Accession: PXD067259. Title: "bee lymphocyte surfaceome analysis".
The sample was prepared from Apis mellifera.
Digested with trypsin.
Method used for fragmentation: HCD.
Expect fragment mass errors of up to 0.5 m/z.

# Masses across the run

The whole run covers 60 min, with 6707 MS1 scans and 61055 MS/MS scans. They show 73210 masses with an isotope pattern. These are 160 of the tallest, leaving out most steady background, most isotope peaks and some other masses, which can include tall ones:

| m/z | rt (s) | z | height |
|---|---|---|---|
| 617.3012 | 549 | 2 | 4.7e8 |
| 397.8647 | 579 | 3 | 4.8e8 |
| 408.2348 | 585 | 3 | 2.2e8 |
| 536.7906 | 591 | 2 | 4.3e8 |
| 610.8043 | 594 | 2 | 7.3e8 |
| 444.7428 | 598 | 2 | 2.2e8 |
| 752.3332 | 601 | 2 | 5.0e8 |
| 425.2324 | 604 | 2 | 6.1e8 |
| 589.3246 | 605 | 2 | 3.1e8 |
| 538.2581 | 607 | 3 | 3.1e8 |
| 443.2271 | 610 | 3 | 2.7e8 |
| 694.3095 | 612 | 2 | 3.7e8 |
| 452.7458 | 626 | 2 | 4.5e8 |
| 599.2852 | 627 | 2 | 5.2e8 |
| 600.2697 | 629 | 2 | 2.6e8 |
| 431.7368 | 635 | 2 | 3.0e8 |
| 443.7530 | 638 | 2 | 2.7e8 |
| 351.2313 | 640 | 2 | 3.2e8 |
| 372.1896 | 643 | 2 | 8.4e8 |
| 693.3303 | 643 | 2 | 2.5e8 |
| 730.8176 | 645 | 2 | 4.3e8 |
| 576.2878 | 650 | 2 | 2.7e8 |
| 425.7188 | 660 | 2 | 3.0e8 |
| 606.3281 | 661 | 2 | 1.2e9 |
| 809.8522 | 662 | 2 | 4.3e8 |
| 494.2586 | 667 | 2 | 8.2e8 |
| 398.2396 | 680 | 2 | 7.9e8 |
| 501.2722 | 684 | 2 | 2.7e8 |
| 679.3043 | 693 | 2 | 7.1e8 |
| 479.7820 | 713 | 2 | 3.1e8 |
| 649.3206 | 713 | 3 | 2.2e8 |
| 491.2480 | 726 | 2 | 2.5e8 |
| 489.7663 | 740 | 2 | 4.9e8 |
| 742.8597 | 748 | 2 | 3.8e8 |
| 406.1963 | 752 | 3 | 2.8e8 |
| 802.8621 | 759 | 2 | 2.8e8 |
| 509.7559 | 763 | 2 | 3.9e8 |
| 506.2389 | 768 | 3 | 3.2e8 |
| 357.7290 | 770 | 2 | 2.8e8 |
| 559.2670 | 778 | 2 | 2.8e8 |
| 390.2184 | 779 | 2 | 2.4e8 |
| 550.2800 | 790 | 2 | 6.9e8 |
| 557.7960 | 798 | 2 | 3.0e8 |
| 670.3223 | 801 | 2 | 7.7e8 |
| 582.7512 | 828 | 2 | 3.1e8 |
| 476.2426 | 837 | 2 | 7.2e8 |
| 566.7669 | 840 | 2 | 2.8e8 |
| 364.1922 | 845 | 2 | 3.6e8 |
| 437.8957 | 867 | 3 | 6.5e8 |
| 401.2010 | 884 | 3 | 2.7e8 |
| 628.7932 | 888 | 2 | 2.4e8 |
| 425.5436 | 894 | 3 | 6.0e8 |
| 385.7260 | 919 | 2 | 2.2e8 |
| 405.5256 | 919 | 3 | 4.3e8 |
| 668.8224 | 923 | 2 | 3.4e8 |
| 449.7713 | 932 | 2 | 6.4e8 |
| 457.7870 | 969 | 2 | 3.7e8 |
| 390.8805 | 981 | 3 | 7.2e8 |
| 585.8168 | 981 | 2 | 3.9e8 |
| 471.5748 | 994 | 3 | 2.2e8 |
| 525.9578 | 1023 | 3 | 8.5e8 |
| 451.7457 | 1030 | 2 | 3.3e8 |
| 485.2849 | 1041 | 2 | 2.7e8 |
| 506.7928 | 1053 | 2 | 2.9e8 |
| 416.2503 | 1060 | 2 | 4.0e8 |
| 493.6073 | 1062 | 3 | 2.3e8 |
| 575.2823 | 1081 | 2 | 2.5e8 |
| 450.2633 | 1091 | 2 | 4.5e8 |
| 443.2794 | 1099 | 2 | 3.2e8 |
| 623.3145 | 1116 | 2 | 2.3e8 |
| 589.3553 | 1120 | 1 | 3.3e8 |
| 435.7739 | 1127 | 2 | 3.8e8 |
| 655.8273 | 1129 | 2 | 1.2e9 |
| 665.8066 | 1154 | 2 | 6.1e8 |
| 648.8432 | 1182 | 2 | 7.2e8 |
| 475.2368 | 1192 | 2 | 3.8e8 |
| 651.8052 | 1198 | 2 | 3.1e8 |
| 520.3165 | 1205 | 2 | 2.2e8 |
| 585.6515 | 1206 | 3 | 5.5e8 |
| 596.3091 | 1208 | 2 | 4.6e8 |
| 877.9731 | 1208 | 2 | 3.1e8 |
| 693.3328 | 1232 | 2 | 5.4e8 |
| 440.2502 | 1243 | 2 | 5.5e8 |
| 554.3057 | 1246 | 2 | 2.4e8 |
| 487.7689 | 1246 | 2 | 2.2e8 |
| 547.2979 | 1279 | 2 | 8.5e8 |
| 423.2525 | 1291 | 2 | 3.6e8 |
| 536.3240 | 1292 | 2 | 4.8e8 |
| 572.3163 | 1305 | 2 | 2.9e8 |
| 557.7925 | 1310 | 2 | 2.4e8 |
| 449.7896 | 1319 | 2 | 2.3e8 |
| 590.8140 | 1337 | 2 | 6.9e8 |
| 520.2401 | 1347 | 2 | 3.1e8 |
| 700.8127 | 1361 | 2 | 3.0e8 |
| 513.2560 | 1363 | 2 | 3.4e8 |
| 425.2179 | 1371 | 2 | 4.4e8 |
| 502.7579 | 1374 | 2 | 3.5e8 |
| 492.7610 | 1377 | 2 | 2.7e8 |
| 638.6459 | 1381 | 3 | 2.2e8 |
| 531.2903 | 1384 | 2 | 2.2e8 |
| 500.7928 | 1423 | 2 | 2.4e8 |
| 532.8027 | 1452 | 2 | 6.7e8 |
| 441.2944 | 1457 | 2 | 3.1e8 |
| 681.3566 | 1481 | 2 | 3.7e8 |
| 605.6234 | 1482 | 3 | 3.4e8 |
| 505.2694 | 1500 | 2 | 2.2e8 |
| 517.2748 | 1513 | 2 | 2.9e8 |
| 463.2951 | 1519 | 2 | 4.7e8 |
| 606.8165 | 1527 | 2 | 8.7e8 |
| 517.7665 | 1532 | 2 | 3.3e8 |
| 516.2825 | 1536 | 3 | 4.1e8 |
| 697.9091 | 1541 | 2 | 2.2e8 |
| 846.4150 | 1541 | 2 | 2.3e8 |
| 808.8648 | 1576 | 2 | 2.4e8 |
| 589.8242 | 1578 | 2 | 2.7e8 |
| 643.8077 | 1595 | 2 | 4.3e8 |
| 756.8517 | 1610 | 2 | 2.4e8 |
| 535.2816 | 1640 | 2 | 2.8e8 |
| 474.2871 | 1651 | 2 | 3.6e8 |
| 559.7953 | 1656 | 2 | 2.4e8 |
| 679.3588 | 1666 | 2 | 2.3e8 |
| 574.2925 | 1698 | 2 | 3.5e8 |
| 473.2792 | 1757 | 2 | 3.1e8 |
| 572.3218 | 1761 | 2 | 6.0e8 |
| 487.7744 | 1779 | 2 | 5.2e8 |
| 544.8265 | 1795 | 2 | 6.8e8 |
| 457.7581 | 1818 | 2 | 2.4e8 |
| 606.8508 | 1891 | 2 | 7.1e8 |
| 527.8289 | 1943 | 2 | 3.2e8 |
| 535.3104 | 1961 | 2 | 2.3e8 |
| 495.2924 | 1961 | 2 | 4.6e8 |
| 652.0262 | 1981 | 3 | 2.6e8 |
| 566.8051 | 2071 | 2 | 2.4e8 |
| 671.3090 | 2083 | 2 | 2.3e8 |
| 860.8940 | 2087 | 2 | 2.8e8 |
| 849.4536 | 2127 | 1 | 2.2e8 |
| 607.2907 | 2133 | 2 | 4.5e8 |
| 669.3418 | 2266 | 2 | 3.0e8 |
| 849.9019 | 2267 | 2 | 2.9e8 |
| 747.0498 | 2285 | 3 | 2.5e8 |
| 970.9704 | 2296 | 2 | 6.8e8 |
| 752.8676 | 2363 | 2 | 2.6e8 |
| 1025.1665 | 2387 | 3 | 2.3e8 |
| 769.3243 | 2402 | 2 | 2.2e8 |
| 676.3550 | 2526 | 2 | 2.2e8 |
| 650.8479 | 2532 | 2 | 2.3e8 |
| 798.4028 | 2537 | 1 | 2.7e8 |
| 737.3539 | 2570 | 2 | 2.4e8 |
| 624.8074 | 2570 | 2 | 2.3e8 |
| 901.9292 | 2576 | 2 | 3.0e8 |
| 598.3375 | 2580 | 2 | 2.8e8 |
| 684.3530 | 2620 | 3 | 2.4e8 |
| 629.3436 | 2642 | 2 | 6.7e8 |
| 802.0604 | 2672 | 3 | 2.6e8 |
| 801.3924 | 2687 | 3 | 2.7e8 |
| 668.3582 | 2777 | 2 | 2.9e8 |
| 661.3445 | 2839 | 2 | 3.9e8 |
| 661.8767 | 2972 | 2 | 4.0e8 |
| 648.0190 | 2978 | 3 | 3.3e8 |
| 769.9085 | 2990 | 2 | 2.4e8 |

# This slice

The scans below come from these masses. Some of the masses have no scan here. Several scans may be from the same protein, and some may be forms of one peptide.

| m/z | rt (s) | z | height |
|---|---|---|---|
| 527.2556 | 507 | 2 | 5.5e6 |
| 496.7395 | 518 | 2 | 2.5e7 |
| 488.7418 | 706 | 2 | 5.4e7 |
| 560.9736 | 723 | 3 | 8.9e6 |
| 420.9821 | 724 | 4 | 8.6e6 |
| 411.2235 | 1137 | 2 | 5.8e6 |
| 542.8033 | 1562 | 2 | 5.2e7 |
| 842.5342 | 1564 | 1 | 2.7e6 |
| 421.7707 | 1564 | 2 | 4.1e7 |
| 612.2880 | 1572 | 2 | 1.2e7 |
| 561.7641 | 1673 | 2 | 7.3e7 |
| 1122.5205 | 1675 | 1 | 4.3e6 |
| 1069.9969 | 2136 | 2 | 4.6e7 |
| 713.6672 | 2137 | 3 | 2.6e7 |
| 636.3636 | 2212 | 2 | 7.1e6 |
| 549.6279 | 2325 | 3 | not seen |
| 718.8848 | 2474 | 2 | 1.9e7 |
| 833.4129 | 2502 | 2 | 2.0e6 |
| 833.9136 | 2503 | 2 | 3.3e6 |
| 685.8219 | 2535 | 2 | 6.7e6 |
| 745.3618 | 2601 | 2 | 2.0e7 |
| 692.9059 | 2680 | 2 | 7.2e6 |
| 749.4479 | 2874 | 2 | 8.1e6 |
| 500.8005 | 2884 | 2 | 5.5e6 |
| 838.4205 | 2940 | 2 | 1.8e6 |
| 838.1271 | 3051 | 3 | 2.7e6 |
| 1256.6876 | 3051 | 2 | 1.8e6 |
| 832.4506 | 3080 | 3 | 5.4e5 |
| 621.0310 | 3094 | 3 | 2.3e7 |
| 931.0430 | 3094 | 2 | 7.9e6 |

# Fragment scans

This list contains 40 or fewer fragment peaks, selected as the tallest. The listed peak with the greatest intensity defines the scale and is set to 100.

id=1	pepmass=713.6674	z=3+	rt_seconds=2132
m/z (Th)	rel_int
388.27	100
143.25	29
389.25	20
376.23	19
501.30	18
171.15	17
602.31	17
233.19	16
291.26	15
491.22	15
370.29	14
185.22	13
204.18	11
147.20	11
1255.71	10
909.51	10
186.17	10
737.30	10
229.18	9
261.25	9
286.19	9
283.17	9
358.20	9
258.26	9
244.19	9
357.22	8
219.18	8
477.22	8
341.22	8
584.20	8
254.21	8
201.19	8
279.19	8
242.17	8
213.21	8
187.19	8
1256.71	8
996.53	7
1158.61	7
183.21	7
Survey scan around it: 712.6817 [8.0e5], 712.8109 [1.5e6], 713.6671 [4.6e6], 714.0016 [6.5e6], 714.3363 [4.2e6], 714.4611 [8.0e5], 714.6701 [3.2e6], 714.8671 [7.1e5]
Annotation: y1 +K (147.20) | y2 +G (204.18) | y3 +S (291.26) | y4 +P (388.27) | y5 +L (501.30) | y6 +T (602.31) | y10 (1158.61) | y11 +P (1255.71) | b2 +GI (171.15) | b4 +LG (341.22) | b10^2+ (491.22) | y4-18 (370.29) | y5-18^2+ (242.17) | b8-18 (737.30) | a2 (143.25) | y4 13C (389.25) | y11 13C (1256.71)
Candidate: GILGDANNEPYDDYTLPSGK (99%)

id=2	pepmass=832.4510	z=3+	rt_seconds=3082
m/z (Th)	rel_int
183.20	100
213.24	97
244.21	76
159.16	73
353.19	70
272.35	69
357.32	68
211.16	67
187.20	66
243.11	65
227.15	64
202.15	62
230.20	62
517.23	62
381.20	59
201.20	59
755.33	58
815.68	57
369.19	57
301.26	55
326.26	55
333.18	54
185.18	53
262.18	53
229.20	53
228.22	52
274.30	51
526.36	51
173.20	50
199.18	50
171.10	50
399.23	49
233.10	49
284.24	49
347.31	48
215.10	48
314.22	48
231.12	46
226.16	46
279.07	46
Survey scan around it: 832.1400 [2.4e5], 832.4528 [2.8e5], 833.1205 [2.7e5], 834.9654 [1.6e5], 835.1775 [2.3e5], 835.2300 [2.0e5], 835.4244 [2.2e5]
Annotation: y3 +LSK (347.31) | y5 +GL (517.23) | b2 +(pyro)-QS (199.18) | b4 +SL (399.23) | b7 +ENI (755.33) | a2 (171.10) | imm. W (159.16)
Candidate: (pyro)-QSSLENIWGLISIQTPDLGLLSK (90%)

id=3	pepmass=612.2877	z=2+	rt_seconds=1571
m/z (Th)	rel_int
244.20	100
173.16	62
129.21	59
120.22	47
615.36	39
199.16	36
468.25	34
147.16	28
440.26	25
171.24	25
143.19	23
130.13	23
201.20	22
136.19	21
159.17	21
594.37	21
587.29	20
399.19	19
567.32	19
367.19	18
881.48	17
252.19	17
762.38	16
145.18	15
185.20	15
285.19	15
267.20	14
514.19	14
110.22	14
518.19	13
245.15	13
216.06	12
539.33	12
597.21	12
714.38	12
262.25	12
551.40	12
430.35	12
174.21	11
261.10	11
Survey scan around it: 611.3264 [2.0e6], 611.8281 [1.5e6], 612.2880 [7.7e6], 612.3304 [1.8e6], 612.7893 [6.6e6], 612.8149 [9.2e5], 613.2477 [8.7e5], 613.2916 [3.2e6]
Annotation: y2 +FT (267.20) | y4 +HF (551.40) | y8 (881.48) | b2 +SG (145.18) | b3 +V (244.20) | y7-18 (762.38) | a3 (216.06) | imm. H (110.22)
Candidate: SGVVTDGGHFFT (99%)

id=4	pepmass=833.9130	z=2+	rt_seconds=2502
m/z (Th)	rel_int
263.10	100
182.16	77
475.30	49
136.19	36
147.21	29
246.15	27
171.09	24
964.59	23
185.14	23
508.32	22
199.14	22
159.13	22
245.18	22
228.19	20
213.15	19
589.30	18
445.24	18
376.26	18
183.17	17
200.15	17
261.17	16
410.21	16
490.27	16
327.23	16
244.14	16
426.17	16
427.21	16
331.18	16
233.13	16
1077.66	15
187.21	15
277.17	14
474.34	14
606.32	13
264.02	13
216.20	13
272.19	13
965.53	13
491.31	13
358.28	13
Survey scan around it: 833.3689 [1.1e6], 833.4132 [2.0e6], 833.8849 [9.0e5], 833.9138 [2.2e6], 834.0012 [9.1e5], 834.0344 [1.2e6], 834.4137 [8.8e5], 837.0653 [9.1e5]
Annotation: y1 +K (147.21) | y2 +V (246.15) | y4 +DI (474.34) | y9 (964.59) | y10 +I (1077.66) | b2 +DM(ox) (263.10) | b3 +L (376.26) | b4 +N (490.27) | b5 +V (589.30) | y2-18 (228.19) | b2-18 (245.18) | b3-18 (358.28) | y9 13C (965.53)
Candidate: DM(ox)LNVISGMSQDIVK via the M+1 peak (99%)

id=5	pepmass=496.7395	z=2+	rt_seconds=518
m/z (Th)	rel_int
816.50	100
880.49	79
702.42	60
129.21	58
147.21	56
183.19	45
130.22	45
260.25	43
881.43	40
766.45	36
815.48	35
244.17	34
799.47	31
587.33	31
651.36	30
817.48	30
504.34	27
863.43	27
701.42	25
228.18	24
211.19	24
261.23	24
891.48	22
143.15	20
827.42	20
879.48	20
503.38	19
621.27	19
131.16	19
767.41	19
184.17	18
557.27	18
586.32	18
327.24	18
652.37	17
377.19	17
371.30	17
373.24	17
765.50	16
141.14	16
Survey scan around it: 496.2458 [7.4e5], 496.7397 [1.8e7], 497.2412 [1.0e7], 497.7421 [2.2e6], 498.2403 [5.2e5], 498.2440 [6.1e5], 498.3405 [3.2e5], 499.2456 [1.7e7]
Annotation: y1 +K (147.21) | y2 +L (260.25) | y4 +NE (503.38) | y6 +DM(ox) (765.50) | y7 +N (879.48) | b2 +IN (228.18) | y1-18 (129.21) | y3-18 (371.30) | b2-17 (211.19) | b5-18 (586.32)
Candidate: INDM(ox)NELK (99%)

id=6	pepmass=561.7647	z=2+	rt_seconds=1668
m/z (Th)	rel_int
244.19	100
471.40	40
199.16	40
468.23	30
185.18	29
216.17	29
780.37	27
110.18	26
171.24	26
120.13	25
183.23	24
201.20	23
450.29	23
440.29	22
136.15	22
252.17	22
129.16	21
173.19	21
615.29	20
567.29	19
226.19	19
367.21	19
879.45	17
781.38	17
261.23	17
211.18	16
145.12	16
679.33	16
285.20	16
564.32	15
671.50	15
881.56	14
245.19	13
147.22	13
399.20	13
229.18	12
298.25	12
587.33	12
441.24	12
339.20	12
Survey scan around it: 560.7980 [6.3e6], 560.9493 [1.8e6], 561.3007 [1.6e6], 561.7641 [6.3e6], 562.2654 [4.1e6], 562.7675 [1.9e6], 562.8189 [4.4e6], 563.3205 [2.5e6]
Against scan 3, this peptide measures about 101.05 Da lighter. Shared peaks include that scan's b2 and b3. Shifted by that mass: that scan's y4 to 450.29 (y3 here), y8 to 780.37 (y7 here).
Annotation: y3 +HFF (450.29) | y5 +GG (564.32) | y6 +D (679.33) | y7 +T (780.37) | y8 +V (879.45) | y8^2+ (440.29) | b2 +SG (145.12) | b3 +V (244.19) | b3-18 (226.19) | a3 (216.17) | imm. H (110.18) | imm. F (120.13) | y7 13C (781.38)
Candidate: SGVVTDGGHFF (99%)

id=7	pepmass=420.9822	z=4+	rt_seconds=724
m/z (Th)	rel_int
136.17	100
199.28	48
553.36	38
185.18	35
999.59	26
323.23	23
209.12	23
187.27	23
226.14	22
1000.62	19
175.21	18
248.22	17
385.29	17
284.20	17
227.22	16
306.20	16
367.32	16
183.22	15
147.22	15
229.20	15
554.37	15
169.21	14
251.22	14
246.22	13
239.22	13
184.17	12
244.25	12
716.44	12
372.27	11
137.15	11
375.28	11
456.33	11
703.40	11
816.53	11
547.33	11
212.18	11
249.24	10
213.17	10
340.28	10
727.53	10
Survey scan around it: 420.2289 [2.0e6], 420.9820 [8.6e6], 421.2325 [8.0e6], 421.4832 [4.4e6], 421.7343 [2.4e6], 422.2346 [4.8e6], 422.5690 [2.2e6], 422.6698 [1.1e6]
Annotation: y1 +K (147.22) | y2 +T (248.22) | y3 +H (385.29) | y4 +A (456.33) | y5 +P (553.36) | y6 +Y (716.44) | y9 +PAD (999.59) | y3-18 (367.32) | b2-18 (209.12) | a2 (199.28) | imm. Y (136.17) | y9 13C (1000.62)
Candidate: ILVNNKPADYPAHTK (99%)

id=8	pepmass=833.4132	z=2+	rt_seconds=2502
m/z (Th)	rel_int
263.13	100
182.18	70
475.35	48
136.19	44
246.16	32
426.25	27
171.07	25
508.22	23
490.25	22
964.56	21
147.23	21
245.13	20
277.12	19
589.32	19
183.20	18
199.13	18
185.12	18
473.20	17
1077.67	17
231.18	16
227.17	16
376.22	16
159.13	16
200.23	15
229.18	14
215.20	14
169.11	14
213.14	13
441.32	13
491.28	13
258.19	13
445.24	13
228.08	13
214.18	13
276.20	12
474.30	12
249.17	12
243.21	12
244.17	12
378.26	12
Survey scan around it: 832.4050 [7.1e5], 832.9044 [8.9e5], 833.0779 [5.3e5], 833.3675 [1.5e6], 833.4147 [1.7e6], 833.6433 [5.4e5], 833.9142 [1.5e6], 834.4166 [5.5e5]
Annotation: y1 +K (147.23) | y2 +V (246.16) | y4 +DI (474.30) | y9 (964.56) | y10 +I (1077.67) | b2 +DM(ox) (263.13) | b3 +L (376.22) | b4 +N (490.25) | b5 +V (589.32) | y2-17 (229.18) | b2-18 (245.13) | b4-17 (473.20)
Candidate: DM(ox)LNVISGMSQDIVK (99%)

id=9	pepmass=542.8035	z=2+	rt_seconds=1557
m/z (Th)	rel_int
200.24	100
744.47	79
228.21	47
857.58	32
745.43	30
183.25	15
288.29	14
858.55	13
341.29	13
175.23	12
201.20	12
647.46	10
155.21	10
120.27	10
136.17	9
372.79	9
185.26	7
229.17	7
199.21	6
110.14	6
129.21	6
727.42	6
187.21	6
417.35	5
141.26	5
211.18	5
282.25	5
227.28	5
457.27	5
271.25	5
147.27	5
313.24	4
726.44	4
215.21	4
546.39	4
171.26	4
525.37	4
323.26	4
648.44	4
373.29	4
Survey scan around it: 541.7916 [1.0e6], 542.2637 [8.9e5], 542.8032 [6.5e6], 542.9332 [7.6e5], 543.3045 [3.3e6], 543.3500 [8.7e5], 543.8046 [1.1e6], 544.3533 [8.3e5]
Annotation: y1 +R (175.23) | y2 +L (288.29) | y3 +E (417.35) | y4 +E (546.39) | y5 +T (647.46) | y6 +P (744.47) | y6^2+ (372.79) | y7 +L (857.58) | b2 +NI (228.21) | b3 +L (341.29) | y2-17 (271.25) | y6-18 (726.44) | y6-17 (727.42) | b2-17 (211.18) | b3-18 (323.26) | a2 (200.24) | a3 (313.24) | y5 13C (648.44) | y6 13C (745.43) | y7 13C (858.55)
Candidate: NILPTEELR (99%)

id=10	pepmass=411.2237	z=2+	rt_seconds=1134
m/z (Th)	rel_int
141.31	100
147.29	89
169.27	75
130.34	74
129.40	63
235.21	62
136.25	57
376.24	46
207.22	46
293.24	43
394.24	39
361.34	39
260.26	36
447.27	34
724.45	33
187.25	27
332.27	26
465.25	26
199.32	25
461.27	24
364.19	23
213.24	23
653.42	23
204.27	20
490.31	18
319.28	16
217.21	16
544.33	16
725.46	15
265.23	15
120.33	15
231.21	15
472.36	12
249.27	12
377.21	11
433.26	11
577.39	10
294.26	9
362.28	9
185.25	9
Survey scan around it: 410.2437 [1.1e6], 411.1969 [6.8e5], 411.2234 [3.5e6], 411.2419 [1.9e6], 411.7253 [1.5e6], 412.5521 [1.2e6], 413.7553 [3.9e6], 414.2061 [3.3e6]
Annotation: y1 +K (147.29) | y2 +I (260.26) | y3 +T (361.34) | y4 +E (490.31) | y5 +Y (653.42) | y6 +A (724.45) | b2 +PA (169.27) | b3 +Y (332.27) | b4 +E (461.27) | y4-18 (472.36) | b5-18 (544.33) | a2 (141.31) | a4 (433.26) | imm. Y (136.25) | y3 13C (362.28) | y6 13C (725.46)
Candidate: PAYETIK (99%)

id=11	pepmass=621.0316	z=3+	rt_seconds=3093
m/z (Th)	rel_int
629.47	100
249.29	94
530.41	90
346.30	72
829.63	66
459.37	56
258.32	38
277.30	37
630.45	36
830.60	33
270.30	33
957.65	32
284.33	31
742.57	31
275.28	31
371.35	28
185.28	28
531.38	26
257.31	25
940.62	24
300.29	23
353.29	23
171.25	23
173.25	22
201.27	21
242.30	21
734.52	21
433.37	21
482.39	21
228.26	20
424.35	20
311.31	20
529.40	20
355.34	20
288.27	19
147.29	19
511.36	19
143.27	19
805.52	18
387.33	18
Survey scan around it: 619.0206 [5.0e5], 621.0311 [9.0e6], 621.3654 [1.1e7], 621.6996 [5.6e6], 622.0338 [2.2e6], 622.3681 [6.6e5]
Annotation: y1 +K (147.29) | y2 +Q (275.28) | y3 +A (346.30) | y4 +L (459.37) | y5 +A (530.41) | y6 +V (629.47) | y7 +I (742.57) | y8 +S (829.63) | y9 +Q (957.65) | b2 +IY (277.30) | b7 (734.52) | b8 +A (805.52) | y9-17 (940.62) | b4-18 (433.37) | a2 (249.29) | y5 13C (531.38) | y6 13C (630.45) | y8 13C (830.60)
Candidate: IYSSLVAAVQSIVALAQK (99%)

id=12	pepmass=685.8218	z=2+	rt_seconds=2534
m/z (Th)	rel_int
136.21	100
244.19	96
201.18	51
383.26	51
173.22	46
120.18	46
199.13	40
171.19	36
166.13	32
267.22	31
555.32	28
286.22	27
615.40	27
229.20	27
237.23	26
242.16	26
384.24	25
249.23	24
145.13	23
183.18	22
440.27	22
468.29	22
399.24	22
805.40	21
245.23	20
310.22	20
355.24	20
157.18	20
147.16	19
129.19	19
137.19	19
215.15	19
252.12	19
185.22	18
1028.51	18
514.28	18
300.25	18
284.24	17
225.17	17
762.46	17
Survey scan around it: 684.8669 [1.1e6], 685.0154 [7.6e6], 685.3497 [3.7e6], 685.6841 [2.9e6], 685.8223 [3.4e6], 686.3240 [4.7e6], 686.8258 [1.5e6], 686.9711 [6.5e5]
Against scan 3, the neutral mass is about 147.07 Da heavier. The peaks in common include that scan's b2 and b3. Moved by the same mass: that scan's y8 to 1028.51 (y9 here).
Annotation: y1 +F (166.13) | y2 +T (267.22) | y9 (1028.51) | b2 +SG (145.13) | b3 +V (244.19) | y2-18 (249.23) | imm. F (120.18)
Candidate: SGVVTDGGHFFTF (75%)

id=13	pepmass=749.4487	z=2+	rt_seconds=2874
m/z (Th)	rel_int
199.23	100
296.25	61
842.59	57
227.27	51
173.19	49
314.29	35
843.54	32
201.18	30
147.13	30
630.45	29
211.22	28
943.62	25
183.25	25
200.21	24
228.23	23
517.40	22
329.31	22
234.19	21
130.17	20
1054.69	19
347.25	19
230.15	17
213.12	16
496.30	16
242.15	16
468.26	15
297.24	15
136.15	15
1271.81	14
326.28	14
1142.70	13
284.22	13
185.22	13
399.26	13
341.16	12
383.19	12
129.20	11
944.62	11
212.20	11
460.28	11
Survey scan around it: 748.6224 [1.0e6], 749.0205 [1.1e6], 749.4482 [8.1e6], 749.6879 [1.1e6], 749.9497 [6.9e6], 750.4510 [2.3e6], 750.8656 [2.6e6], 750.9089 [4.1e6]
Annotation: y1 +K (147.13) | y2 +S (234.19) | y3 +L (347.25) | y4 +L (460.28) | y5 +G (517.40) | y6 +L (630.45) | y8 +PD (842.59) | y9 +T (943.62) | y12 +SIQ (1271.81) | b2 +LI (227.27) | b3 +S (314.29) | y1-18 (129.20) | y1-17 (130.17) | y3-18 (329.31) | y10-17 (1054.69) | b3-18 (296.25) | a2 (199.23) | a4 (399.26) | y8 13C (843.54) | y9 13C (944.62)
Candidate: LISIQTPDLGLLSK (99%)

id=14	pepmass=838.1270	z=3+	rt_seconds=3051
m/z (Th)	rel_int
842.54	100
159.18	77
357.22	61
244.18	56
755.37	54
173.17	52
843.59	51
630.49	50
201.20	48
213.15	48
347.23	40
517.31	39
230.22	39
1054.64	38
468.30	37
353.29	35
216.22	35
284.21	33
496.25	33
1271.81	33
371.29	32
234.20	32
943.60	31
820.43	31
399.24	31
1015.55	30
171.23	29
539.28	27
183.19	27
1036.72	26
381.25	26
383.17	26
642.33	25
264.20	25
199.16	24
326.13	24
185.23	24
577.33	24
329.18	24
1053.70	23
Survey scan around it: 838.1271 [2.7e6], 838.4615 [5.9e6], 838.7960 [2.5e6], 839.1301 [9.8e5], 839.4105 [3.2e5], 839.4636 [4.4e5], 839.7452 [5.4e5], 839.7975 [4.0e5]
Relative to scan 2, this peptide measures about 17.03 Da heavier. The peaks in common include that scan's y3 and y5. Shifted by that mass: that scan's b2 to 216.22.
Annotation: y2 +SK (234.20) | y3 +L (347.23) | y5 +GL (517.31) | y6 +L (630.49) | y8 +PD (842.54) | y9 +T (943.60) | y12 +SIQ (1271.81) | b2 +QS (216.22) | b9 (1015.55) | y3-18 (329.18) | y10-18 (1053.70) | y10-17 (1054.64) | b2-17 (199.16) | b4-17 (399.24) | b6-17 (642.33) | b7-17 (755.37) | imm. W (159.18) | y8 13C (843.59)
Candidate: QSSLENIWGLISIQTPDLGLLSK (90%)

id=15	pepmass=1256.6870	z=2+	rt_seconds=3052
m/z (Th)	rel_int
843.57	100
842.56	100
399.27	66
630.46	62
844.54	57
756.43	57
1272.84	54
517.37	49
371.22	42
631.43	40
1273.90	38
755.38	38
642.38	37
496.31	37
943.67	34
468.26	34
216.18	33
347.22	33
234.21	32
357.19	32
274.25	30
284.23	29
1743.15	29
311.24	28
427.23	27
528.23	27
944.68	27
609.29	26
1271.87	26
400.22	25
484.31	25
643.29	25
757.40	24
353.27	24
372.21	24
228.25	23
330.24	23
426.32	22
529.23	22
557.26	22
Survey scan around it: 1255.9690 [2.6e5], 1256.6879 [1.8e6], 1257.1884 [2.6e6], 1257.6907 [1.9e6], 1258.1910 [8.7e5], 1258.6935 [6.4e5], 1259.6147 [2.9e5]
Same neutral mass as scan 14, in a different charge state and at about the same time. Shared peaks include that scan's b2, y2, y3, y5, y6, y8, y9 and y12.
Annotation: y2 +SK (234.21) | y3 +L (347.22) | y5 +GL (517.37) | y6 +L (630.46) | y8 +PD (842.56) | y9 +T (943.67) | y12 +SIQ (1271.87) | b2 +QS (216.18) | y3-17 (330.24) | b4-17 (399.27) | b5-17 (528.23) | b6-17 (642.38) | b7-17 (755.38)
Candidate: QSSLENIWGLISIQTPDLGLLSK (90%)

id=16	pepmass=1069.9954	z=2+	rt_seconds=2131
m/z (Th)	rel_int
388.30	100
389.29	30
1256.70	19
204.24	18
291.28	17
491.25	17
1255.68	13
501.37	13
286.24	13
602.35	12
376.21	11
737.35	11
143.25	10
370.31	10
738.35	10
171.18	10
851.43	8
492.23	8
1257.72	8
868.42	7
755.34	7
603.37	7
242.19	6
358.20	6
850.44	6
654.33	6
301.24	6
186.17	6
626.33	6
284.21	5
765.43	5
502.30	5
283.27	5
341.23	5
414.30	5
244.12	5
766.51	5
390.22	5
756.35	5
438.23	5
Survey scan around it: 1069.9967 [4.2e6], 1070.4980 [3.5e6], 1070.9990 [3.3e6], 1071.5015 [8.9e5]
Same neutral mass as scan 1, at another charge and at about the same time. The peaks in common include that scan's b2, b4, y2, y3, y4, y5, y6 and y11.
Annotation: y2 +GK (204.24) | y3 +S (291.28) | y4 +P (388.30) | y5 +L (501.37) | y6 +T (602.35) | y7 +Y (765.43) | y11 (1255.68) | b2 +GI (171.18) | b3 +L (284.21) | b4 +G (341.23) | b8 (755.34) | y2-18 (186.17) | y4-18 (370.31) | b5-18 (438.23) | b8-18 (737.35) | a2 (143.25) | y4 13C (389.29) | y5 13C (502.30)
Candidate: GILGDANNEPYDDYTLPSGK (99%)

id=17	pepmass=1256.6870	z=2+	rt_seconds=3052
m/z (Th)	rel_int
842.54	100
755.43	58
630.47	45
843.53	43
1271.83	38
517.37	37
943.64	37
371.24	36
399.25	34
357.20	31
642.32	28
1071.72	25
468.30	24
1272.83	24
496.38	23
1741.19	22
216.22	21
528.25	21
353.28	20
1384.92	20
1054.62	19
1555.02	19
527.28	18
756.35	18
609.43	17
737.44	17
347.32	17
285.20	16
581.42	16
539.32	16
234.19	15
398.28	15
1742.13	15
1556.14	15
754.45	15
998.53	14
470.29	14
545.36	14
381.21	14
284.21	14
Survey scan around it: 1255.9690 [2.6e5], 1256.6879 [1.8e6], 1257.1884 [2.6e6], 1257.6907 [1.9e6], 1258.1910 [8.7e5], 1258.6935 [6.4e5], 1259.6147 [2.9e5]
Same precursor as scan 15 and at about the same time. Recurring here: that scan's b2, y2, y3, y5, y6, y8, y9 and y12.
Annotation: y2 +SK (234.19) | y3 +L (347.32) | y5 +GL (517.37) | y6 +L (630.47) | y8 +PD (842.54) | y9 +T (943.64) | y10 +Q (1071.72) | y12 +SI (1271.83) | y13 +I (1384.92) | y15 +GL (1555.02) | y16 +W (1741.19) | b2 +QS (216.22) | b5 +SLE (545.36) | y10-17 (1054.62) | b3-18 (285.20) | b4-18 (398.28) | b4-17 (399.25) | b5-18 (527.28) | b5-17 (528.25) | b6-17 (642.32) | b7-18 (754.45) | b7-17 (755.43) | b9-17 (998.53) | b7-17 13C (756.35) | y8 13C (843.53) | y12 13C (1272.83) | y15 13C (1556.14) | y16 13C (1742.13)
Candidate: QSSLENIWGLISIQTPDLGLLSK (99%)

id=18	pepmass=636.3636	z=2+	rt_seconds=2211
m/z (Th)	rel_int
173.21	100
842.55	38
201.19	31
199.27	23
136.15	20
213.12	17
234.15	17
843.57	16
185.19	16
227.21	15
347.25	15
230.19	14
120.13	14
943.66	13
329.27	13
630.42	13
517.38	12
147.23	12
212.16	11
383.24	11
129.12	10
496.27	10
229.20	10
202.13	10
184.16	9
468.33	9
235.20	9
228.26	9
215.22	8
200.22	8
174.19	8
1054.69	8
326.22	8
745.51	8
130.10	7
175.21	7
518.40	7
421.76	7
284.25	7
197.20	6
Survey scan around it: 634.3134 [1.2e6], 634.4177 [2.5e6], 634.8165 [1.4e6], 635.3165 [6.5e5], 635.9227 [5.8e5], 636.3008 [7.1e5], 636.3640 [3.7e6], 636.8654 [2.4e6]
Relative to scan 13, the neutral mass is about 226.17 Da lighter. Recurring here: that scan's y1, y2, y3, y5, y6, y8 and y9.
Annotation: y1 +K (147.23) | y2 +S (234.15) | y3 +L (347.25) | y5 +GL (517.38) | y6 +L (630.42) | y7 +D (745.51) | y8 +P (842.55) | y8^2+ (421.76) | y9 +T (943.66) | b2 +SI (201.19) | b3 +Q (329.27) | y1-18 (129.12) | y10-17 (1054.69) | b2-17 (184.16) | a2 (173.21) | y8 13C (843.57)
Candidate: SIQTPDLGLLSK (99%)

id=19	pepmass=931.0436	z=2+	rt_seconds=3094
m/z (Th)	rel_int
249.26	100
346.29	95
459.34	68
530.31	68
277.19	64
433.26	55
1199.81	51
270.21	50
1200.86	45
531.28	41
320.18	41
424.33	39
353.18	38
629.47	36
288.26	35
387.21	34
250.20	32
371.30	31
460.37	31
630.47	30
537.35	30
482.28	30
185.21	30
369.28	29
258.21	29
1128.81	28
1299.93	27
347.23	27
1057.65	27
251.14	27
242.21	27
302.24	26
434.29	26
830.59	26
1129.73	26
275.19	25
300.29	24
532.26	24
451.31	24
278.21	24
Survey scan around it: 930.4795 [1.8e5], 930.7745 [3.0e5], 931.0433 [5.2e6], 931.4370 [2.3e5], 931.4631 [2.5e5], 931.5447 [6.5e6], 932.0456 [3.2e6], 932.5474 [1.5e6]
The same neutral mass as scan 11, at another charge and at about the same time. Recurring here: scan 11's b2, y2, y3, y4, y5 and y6.
Annotation: y2 +QK (275.19) | y3 +A (346.29) | y4 +L (459.34) | y5 +A (530.31) | y6 +V (629.47) | b2 +IY (277.19) | b4 +SS (451.31) | y2-17 (258.21) | b4-18 (433.26) | a2 (249.26)
Candidate: IYSSLVAAVQSIVALAQK (90%)

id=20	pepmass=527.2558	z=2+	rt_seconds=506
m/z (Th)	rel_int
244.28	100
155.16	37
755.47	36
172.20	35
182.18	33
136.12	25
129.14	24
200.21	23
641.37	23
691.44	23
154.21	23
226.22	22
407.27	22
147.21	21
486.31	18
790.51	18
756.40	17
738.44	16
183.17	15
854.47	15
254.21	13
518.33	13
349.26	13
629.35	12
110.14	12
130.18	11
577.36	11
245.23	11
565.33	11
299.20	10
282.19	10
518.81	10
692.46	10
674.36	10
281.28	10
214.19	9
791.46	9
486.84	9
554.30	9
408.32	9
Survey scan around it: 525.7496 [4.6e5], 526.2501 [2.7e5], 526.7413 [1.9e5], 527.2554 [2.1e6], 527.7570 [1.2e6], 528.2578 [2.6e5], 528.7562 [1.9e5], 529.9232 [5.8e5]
Annotation: y1 +K (147.21) | y2 +P (244.28) | y3 +Y (407.27) | y4 +M(ox) (554.30) | y5 +S (641.37) | y6 +N (755.47) | y7 +V (854.47) | b2 +QA (200.21) | b3 +V (299.20) | y1-18 (129.14) | y2-18 (226.22) | y6-17 (738.44) | b2-18 (182.18) | b3-18 (281.28) | b3-17 (282.19) | b6-18 (629.35) | a2 (172.20) | parent-18^2+ (518.33) | imm. Y (136.12) | y6 13C (756.40)
Candidate: QAVNSM(ox)YPK (99%)

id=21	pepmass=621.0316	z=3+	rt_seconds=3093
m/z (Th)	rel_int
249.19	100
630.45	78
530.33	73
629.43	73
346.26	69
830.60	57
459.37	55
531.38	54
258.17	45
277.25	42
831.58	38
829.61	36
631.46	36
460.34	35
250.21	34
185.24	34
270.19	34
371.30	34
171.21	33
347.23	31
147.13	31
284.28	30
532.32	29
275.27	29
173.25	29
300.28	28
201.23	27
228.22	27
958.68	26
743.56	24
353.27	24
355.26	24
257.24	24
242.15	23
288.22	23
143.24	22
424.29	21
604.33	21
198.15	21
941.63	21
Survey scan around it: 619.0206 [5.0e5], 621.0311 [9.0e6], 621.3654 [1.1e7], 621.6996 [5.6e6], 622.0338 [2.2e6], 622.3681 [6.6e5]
Same precursor as scan 11 and at about the same time. Shared peaks include scan 11's b2, y1, y2, y3, y4, y5, y6 and y8.
Annotation: y1 +K (147.13) | y2 +Q (275.27) | y3 +A (346.26) | y4 +L (459.37) | y5 +A (530.33) | y6 +V (629.43) | y8 +SI (829.61) | b2 +IY (277.25) | y2-18 (257.24) | a2 (249.19)
Candidate: IYSSLVAAVQSIVALAQK (99%)

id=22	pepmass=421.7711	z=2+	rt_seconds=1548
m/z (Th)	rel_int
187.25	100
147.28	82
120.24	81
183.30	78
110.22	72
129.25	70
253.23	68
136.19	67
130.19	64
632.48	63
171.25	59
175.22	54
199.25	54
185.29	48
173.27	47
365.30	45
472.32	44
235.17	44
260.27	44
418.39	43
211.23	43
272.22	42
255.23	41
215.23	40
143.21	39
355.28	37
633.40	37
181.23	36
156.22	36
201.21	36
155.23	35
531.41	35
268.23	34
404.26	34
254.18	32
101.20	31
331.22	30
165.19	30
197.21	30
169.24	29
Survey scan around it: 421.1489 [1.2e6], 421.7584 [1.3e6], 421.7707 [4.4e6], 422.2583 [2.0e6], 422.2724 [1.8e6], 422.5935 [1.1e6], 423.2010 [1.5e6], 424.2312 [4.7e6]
Annotation: y1 +K (147.28) | y2 +L (260.27) | y3 +A (331.22) | y4 +S (418.39) | y5 +I (531.41) | y6 +T (632.48) | y7^2+ +P (365.30) | b2 +LP (211.23) | a2 (183.30)
Candidate: LPTISALK (99%)

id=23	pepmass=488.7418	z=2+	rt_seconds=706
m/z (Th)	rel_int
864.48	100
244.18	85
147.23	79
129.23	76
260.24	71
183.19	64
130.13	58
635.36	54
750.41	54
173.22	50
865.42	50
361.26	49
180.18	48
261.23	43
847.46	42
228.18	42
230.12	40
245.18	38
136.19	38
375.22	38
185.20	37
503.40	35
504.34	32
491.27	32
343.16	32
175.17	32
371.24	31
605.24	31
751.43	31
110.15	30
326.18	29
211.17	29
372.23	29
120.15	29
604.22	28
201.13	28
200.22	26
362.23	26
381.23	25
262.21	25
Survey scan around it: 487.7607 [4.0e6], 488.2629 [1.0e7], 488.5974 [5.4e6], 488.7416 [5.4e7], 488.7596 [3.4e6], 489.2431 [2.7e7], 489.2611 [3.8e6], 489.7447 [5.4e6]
Against scan 5, this peptide measures about 16.00 Da lighter. Recurring here: scan 5's b2, y1, y2 and y4.
Annotation: y1 +K (147.23) | y2 +L (260.24) | y4 +NE (503.40) | y6^2+ +DM (375.22) | b2 +IN (228.18) | b3 +D (343.16) | b2-17 (211.17) | b3-17 (326.18) | a2 (200.22)
Candidate: INDMNELK (99%)

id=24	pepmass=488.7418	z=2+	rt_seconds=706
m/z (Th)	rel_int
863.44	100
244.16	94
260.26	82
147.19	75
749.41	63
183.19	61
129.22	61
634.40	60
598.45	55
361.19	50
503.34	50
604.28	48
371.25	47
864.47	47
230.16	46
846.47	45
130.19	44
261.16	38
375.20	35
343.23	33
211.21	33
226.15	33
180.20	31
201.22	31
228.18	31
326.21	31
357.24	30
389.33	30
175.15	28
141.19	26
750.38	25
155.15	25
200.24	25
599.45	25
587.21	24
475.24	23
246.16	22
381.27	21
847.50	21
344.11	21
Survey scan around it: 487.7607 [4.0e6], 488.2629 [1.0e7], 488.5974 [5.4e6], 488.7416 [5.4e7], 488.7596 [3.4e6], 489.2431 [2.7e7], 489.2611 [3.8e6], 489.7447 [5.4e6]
The same precursor as scan 23 and at about the same time. The peaks in common include that scan's b2, b3, y1, y2, y4 and y6^2+.
Annotation: y1 +K (147.19) | y2 +L (260.26) | y3 +E (389.33) | y4 +N (503.34) | y5 +M (634.40) | y6 +D (749.41) | y6^2+ (375.20) | y7 +N (863.44) | b2 +IN (228.18) | b3 +D (343.23) | y1-18 (129.22) | b2-17 (211.21) | b3-17 (326.21) | a2 (200.24) | y6 13C (750.38) | y7 13C (864.47)
Candidate: INDMNELK (99%)

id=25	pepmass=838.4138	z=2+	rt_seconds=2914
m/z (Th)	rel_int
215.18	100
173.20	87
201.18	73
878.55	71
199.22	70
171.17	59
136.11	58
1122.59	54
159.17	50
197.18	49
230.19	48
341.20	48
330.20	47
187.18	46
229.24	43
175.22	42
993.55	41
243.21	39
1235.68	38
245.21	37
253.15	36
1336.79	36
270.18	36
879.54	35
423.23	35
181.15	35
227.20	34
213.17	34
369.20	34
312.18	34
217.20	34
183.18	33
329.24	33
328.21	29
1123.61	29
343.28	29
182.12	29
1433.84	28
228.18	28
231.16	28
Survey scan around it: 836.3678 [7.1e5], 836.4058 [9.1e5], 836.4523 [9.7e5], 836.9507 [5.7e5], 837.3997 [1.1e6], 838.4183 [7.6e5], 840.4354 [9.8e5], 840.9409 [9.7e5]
Annotation: y1 +R (175.22) | y6 (878.55) | y7 +D (993.55) | y8 +E (1122.59) | y9 +L (1235.68) | y10 +T (1336.79) | y11 +P (1433.84) | b2 +EL (243.21) | b4-18 (423.23) | a2 (215.18) | a3 (312.18) | imm. Y (136.11) | y6 13C (879.54) | y8 13C (1123.61)
Candidate: ELPTLEDLYYTYR (99%)

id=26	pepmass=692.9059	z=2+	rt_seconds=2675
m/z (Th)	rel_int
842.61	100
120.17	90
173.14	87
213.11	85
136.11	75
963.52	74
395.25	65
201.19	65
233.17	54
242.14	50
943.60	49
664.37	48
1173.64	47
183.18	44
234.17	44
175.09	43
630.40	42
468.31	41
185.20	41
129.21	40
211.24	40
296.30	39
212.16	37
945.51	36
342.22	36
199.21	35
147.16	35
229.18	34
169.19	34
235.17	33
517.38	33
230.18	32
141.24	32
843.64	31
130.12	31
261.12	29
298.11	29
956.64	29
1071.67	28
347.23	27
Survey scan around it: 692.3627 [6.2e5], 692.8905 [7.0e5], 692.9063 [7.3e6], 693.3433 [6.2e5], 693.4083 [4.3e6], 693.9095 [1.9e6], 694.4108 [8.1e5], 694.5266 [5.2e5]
Compared with scan 18, this peptide measures about 113.08 Da heavier. Shared peaks include scan 18's y1, y3, y5, y6, y8 and y9.
Annotation: y1 +K (147.16) | y3 +LS (347.23) | y5 +GL (517.38) | y6 +L (630.40) | y8 +PD (842.61) | y9 +T (943.60) | y10 +Q (1071.67) | b2 +IS (201.19) | y1-18 (129.21) | b2-18 (183.18) | b3-18 (296.30) | a2 (173.14) | y8 13C (843.64)
Candidate: ISIQTPDLGLLSK (99%)

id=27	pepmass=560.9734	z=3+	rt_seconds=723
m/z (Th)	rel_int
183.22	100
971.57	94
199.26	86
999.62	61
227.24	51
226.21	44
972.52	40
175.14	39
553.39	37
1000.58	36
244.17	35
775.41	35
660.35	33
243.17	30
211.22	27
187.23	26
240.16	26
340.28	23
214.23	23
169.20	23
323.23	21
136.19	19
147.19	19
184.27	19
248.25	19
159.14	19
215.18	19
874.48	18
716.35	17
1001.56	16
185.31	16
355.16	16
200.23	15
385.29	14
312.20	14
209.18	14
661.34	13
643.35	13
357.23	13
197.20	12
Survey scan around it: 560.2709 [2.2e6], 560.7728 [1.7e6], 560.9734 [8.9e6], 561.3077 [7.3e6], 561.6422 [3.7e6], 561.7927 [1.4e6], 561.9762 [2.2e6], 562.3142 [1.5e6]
Same neutral mass as scan 7, at another charge and at about the same time. The peaks in common include scan 7's y1, y2, y3, y5, y6 and y9.
Annotation: y1 +K (147.19) | y2 +T (248.25) | y3 +H (385.29) | y5 +PA (553.39) | y6 +Y (716.35) | y9 +PAD (999.62) | b2 +IL (227.24) | b2-18 (209.18) | a2 (199.26) | imm. Y (136.19) | y9 13C (1000.58)
Candidate: ILVNNKPADYPAHTK (99%)

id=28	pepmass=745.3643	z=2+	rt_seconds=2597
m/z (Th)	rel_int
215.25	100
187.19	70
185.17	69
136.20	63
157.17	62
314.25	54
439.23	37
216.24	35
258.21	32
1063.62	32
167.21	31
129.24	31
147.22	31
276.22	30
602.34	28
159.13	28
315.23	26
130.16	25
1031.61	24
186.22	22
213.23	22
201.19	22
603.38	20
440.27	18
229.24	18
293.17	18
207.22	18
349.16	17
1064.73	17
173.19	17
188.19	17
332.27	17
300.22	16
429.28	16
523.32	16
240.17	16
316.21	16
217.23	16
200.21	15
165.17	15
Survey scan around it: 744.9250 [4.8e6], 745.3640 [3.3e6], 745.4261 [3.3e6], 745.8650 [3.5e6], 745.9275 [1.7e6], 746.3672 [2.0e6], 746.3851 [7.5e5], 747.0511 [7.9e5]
Annotation: y1 +K (147.22) | y2 +E (276.22) | y3 +Y (439.23) | y4 +Y (602.34) | b2 +PS (185.17) | b3 +F (332.27) | y1-18 (129.24) | y2-18 (258.21) | b2-18 (167.21) | b3-18 (314.25) | a2 (157.17) | imm. Y (136.20)
Candidate: PSFQSLVEYYEK (99%)

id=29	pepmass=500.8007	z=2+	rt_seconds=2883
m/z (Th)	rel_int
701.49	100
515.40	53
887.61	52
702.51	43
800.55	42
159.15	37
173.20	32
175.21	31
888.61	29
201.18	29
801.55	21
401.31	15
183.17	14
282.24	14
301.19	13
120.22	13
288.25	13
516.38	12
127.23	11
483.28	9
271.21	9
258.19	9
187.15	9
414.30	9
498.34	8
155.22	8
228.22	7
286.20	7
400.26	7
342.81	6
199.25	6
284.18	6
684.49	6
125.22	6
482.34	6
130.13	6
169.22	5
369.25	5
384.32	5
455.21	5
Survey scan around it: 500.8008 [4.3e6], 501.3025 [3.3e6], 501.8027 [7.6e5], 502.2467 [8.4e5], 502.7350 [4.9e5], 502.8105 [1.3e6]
Annotation: y1 +R (175.21) | y2 +L (288.25) | y3 +L (401.31) | y4 +N (515.40) | y4^2+ (258.19) | y5 +W (701.49) | y6 +V (800.55) | y7 +S (887.61) | b2 +LS (201.18) | y2-17 (271.21) | y3-17 (384.32) | y4-17 (498.34) | y5-17 (684.49) | b2-18 (183.17) | b3-18 (282.24) | a2 (173.20) | imm. W (159.15) | y4 13C (516.38) | y5 13C (702.51) | y6 13C (801.55) | y7 13C (888.61)
Candidate: LSVWNLLR (99%)

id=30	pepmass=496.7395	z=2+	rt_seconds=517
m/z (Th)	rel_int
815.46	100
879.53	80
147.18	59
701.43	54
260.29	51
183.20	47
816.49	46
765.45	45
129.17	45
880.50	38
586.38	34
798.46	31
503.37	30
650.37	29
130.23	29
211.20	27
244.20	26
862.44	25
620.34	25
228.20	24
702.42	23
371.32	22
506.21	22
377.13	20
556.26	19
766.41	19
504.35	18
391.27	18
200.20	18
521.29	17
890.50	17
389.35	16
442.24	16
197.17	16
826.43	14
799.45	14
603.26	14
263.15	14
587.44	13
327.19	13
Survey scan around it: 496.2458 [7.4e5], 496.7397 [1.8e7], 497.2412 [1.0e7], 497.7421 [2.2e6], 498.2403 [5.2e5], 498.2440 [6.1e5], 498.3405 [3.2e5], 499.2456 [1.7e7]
The same precursor as scan 5 and at about the same time. Shared peaks include that scan's b2, y1, y2, y4, y6 and y7.
Annotation: y1 +K (147.18) | y2 +L (260.29) | y3 +E (389.35) | y4 +N (503.37) | y5 +M(ox) (650.37) | y6 +D (765.45) | y7 +N (879.53) | b2 +IN (228.20) | y1-18 (129.17) | y3-18 (371.32) | y7-17 (862.44) | b2-17 (211.20) | b5-18 (586.38) | a2 (200.20) | b5-18 13C (587.44) | y6 13C (766.41) | y7 13C (880.50)
Candidate: INDM(ox)NELK (99%)

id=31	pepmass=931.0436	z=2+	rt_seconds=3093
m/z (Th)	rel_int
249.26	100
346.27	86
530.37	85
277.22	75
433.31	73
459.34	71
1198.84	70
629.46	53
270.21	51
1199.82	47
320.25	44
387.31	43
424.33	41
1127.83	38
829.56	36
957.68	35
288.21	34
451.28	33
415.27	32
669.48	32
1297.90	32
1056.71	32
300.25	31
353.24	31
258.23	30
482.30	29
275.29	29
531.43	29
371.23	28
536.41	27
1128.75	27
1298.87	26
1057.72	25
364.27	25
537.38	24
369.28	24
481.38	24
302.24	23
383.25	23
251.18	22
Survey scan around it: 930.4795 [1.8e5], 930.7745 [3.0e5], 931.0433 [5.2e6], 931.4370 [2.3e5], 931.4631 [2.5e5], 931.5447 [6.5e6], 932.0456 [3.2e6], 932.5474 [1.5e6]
The same precursor as scan 19 and at about the same time. Shared peaks include that scan's b2, b4, y2, y3, y4, y5 and y6.
Annotation: y2 +QK (275.29) | y3 +A (346.27) | y4 +L (459.34) | y5 +A (530.37) | y6 +V (629.46) | y8 +SI (829.56) | y9 +Q (957.68) | y10 +V (1056.71) | y11 +A (1127.83) | y12 +A (1198.84) | y13 +V (1297.90) | b2 +IY (277.22) | b3 +S (364.27) | b4 +S (451.28) | y2-17 (258.23) | b4-18 (433.31) | a2 (249.26) | a5 (536.41) | y5 13C (531.43) | y10 13C (1057.72) | y11 13C (1128.75) | y12 13C (1199.82) | y13 13C (1298.87)
Candidate: IYSSLVAAVQSIVALAQK (99%)

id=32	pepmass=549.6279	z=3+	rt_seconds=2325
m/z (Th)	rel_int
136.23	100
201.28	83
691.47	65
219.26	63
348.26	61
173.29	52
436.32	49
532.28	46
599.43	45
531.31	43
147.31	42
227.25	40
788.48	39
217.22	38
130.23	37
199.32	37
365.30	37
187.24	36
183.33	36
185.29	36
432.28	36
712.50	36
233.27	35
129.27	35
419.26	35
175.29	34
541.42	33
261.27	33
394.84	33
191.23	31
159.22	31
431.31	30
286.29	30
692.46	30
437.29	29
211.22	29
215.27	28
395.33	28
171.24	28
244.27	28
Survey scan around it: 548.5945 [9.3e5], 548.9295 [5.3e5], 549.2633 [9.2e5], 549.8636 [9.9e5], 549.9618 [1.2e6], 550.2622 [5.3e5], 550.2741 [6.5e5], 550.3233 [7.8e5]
Annotation: y1 +K (147.31) | y4 +GNI (431.31) | y6 +PY (691.47) | y7 +P (788.48) | y7^2+ (394.84) | b3 +NLH (365.30) | b3^2+ (183.33) | b4 +A (436.32) | b5 +Y (599.43) | b6 +L (712.50) | b2-17 (211.22) | imm. Y (136.23) | y6 13C (692.46)
Candidate: NLHAYLFPPYGNIK (99%)

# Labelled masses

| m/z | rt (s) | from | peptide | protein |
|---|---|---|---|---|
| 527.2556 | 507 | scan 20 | QAVNSM(ox)YPK | Apolipophorins (A0A7M7SQ18) |
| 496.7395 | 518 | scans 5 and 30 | INDM(ox)NELK | Apolipophorins (A0A7M7SQ18) |
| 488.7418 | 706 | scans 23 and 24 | INDMNELK | Apolipophorins (A0A7M7SQ18) |
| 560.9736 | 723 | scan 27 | ILVNNKPADYPAHTK | Apolipophorins (A0A7M7SQ18) |
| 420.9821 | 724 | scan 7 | ILVNNKPADYPAHTK | Apolipophorins (A0A7M7SQ18) |
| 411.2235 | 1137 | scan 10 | PAYETIK | Apolipophorins (A0A7M7SQ18) |
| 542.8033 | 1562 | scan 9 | NILPTEELR | Apolipophorins (A0A7M7SQ18) |
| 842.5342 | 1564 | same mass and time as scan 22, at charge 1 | LPTISALK | Apolipophorins (A0A7M7SQ18) |
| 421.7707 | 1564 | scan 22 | LPTISALK | Apolipophorins (A0A7M7SQ18) |
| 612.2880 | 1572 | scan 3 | SGVVTDGGHFFT | Apolipophorins (A0A7M7SQ18) |
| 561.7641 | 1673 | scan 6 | SGVVTDGGHFF | Apolipophorins (A0A7M7SQ18) |
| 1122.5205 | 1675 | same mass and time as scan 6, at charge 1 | SGVVTDGGHFF | Apolipophorins (A0A7M7SQ18) |
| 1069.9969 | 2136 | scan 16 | GILGDANNEPYDDYTLPSGK | Apolipophorins (A0A7M7SQ18) |
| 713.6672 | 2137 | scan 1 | GILGDANNEPYDDYTLPSGK | Apolipophorins (A0A7M7SQ18) |
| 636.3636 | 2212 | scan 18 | SIQTPDLGLLSK | Apolipophorins (A0A7M7SQ18) |
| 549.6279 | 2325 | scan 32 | NLHAYLFPPYGNIK | Apolipophorins (A0A7M7SQ18) |
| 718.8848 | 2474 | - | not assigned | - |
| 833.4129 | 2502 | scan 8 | DM(ox)LNVISGMSQDIVK | Apolipophorins (A0A7M7SQ18) |
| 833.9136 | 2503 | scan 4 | DM(ox)LNVISGMSQDIVK via the M+1 peak | Apolipophorins (A0A7M7SQ18) |
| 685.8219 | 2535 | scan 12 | SGVVTDGGHFFTF (uncertain) | Apolipophorins (A0A7M7SQ18), if the peptide is right |
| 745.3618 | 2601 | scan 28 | PSFQSLVEYYEK | Apolipophorins (A0A7M7SQ18) |
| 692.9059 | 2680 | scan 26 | ISIQTPDLGLLSK | Apolipophorins (A0A7M7SQ18) |
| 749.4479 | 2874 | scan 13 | LISIQTPDLGLLSK | Apolipophorins (A0A7M7SQ18) |
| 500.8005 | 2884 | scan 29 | LSVWNLLR | Apolipophorins (A0A7M7SQ18) |
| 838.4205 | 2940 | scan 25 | ELPTLEDLYYTYR | Apolipophorins (A0A7M7SQ18) |
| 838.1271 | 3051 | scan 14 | QSSLENIWGLISIQTPDLGLLSK | Apolipophorins (A0A7M7SQ18) |
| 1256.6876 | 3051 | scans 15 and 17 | QSSLENIWGLISIQTPDLGLLSK | Apolipophorins (A0A7M7SQ18) |
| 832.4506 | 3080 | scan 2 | (pyro)-QSSLENIWGLISIQTPDLGLLSK | Apolipophorins (A0A7M7SQ18) |
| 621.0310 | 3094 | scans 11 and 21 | IYSSLVAAVQSIVALAQK | Apolipophorins (A0A7M7SQ18) |
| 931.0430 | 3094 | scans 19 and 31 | IYSSLVAAVQSIVALAQK | Apolipophorins (A0A7M7SQ18) |

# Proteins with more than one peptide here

- Scans 1, 2, 3, 4, 5, 6, 7, 8, 9, 10, 11, 13, 14, 15, 16, 17, 18, 19, 20, 21, 22, 23, 24, 25, 26, 27, 28, 29, 30, 31 and 32: 19 peptides of Apolipophorins (LOC408961, A0A7M7SQ18). These scans cover residues 2484-2495, 2569-2577, 2620-2634, 2662-2668, 2696-2704, 2723-2730, 2732-2788, 2791-2803, 2811-2822, 2878-2906 and 2937-2956 of its 3382 residues. Scan 12 may belong here too.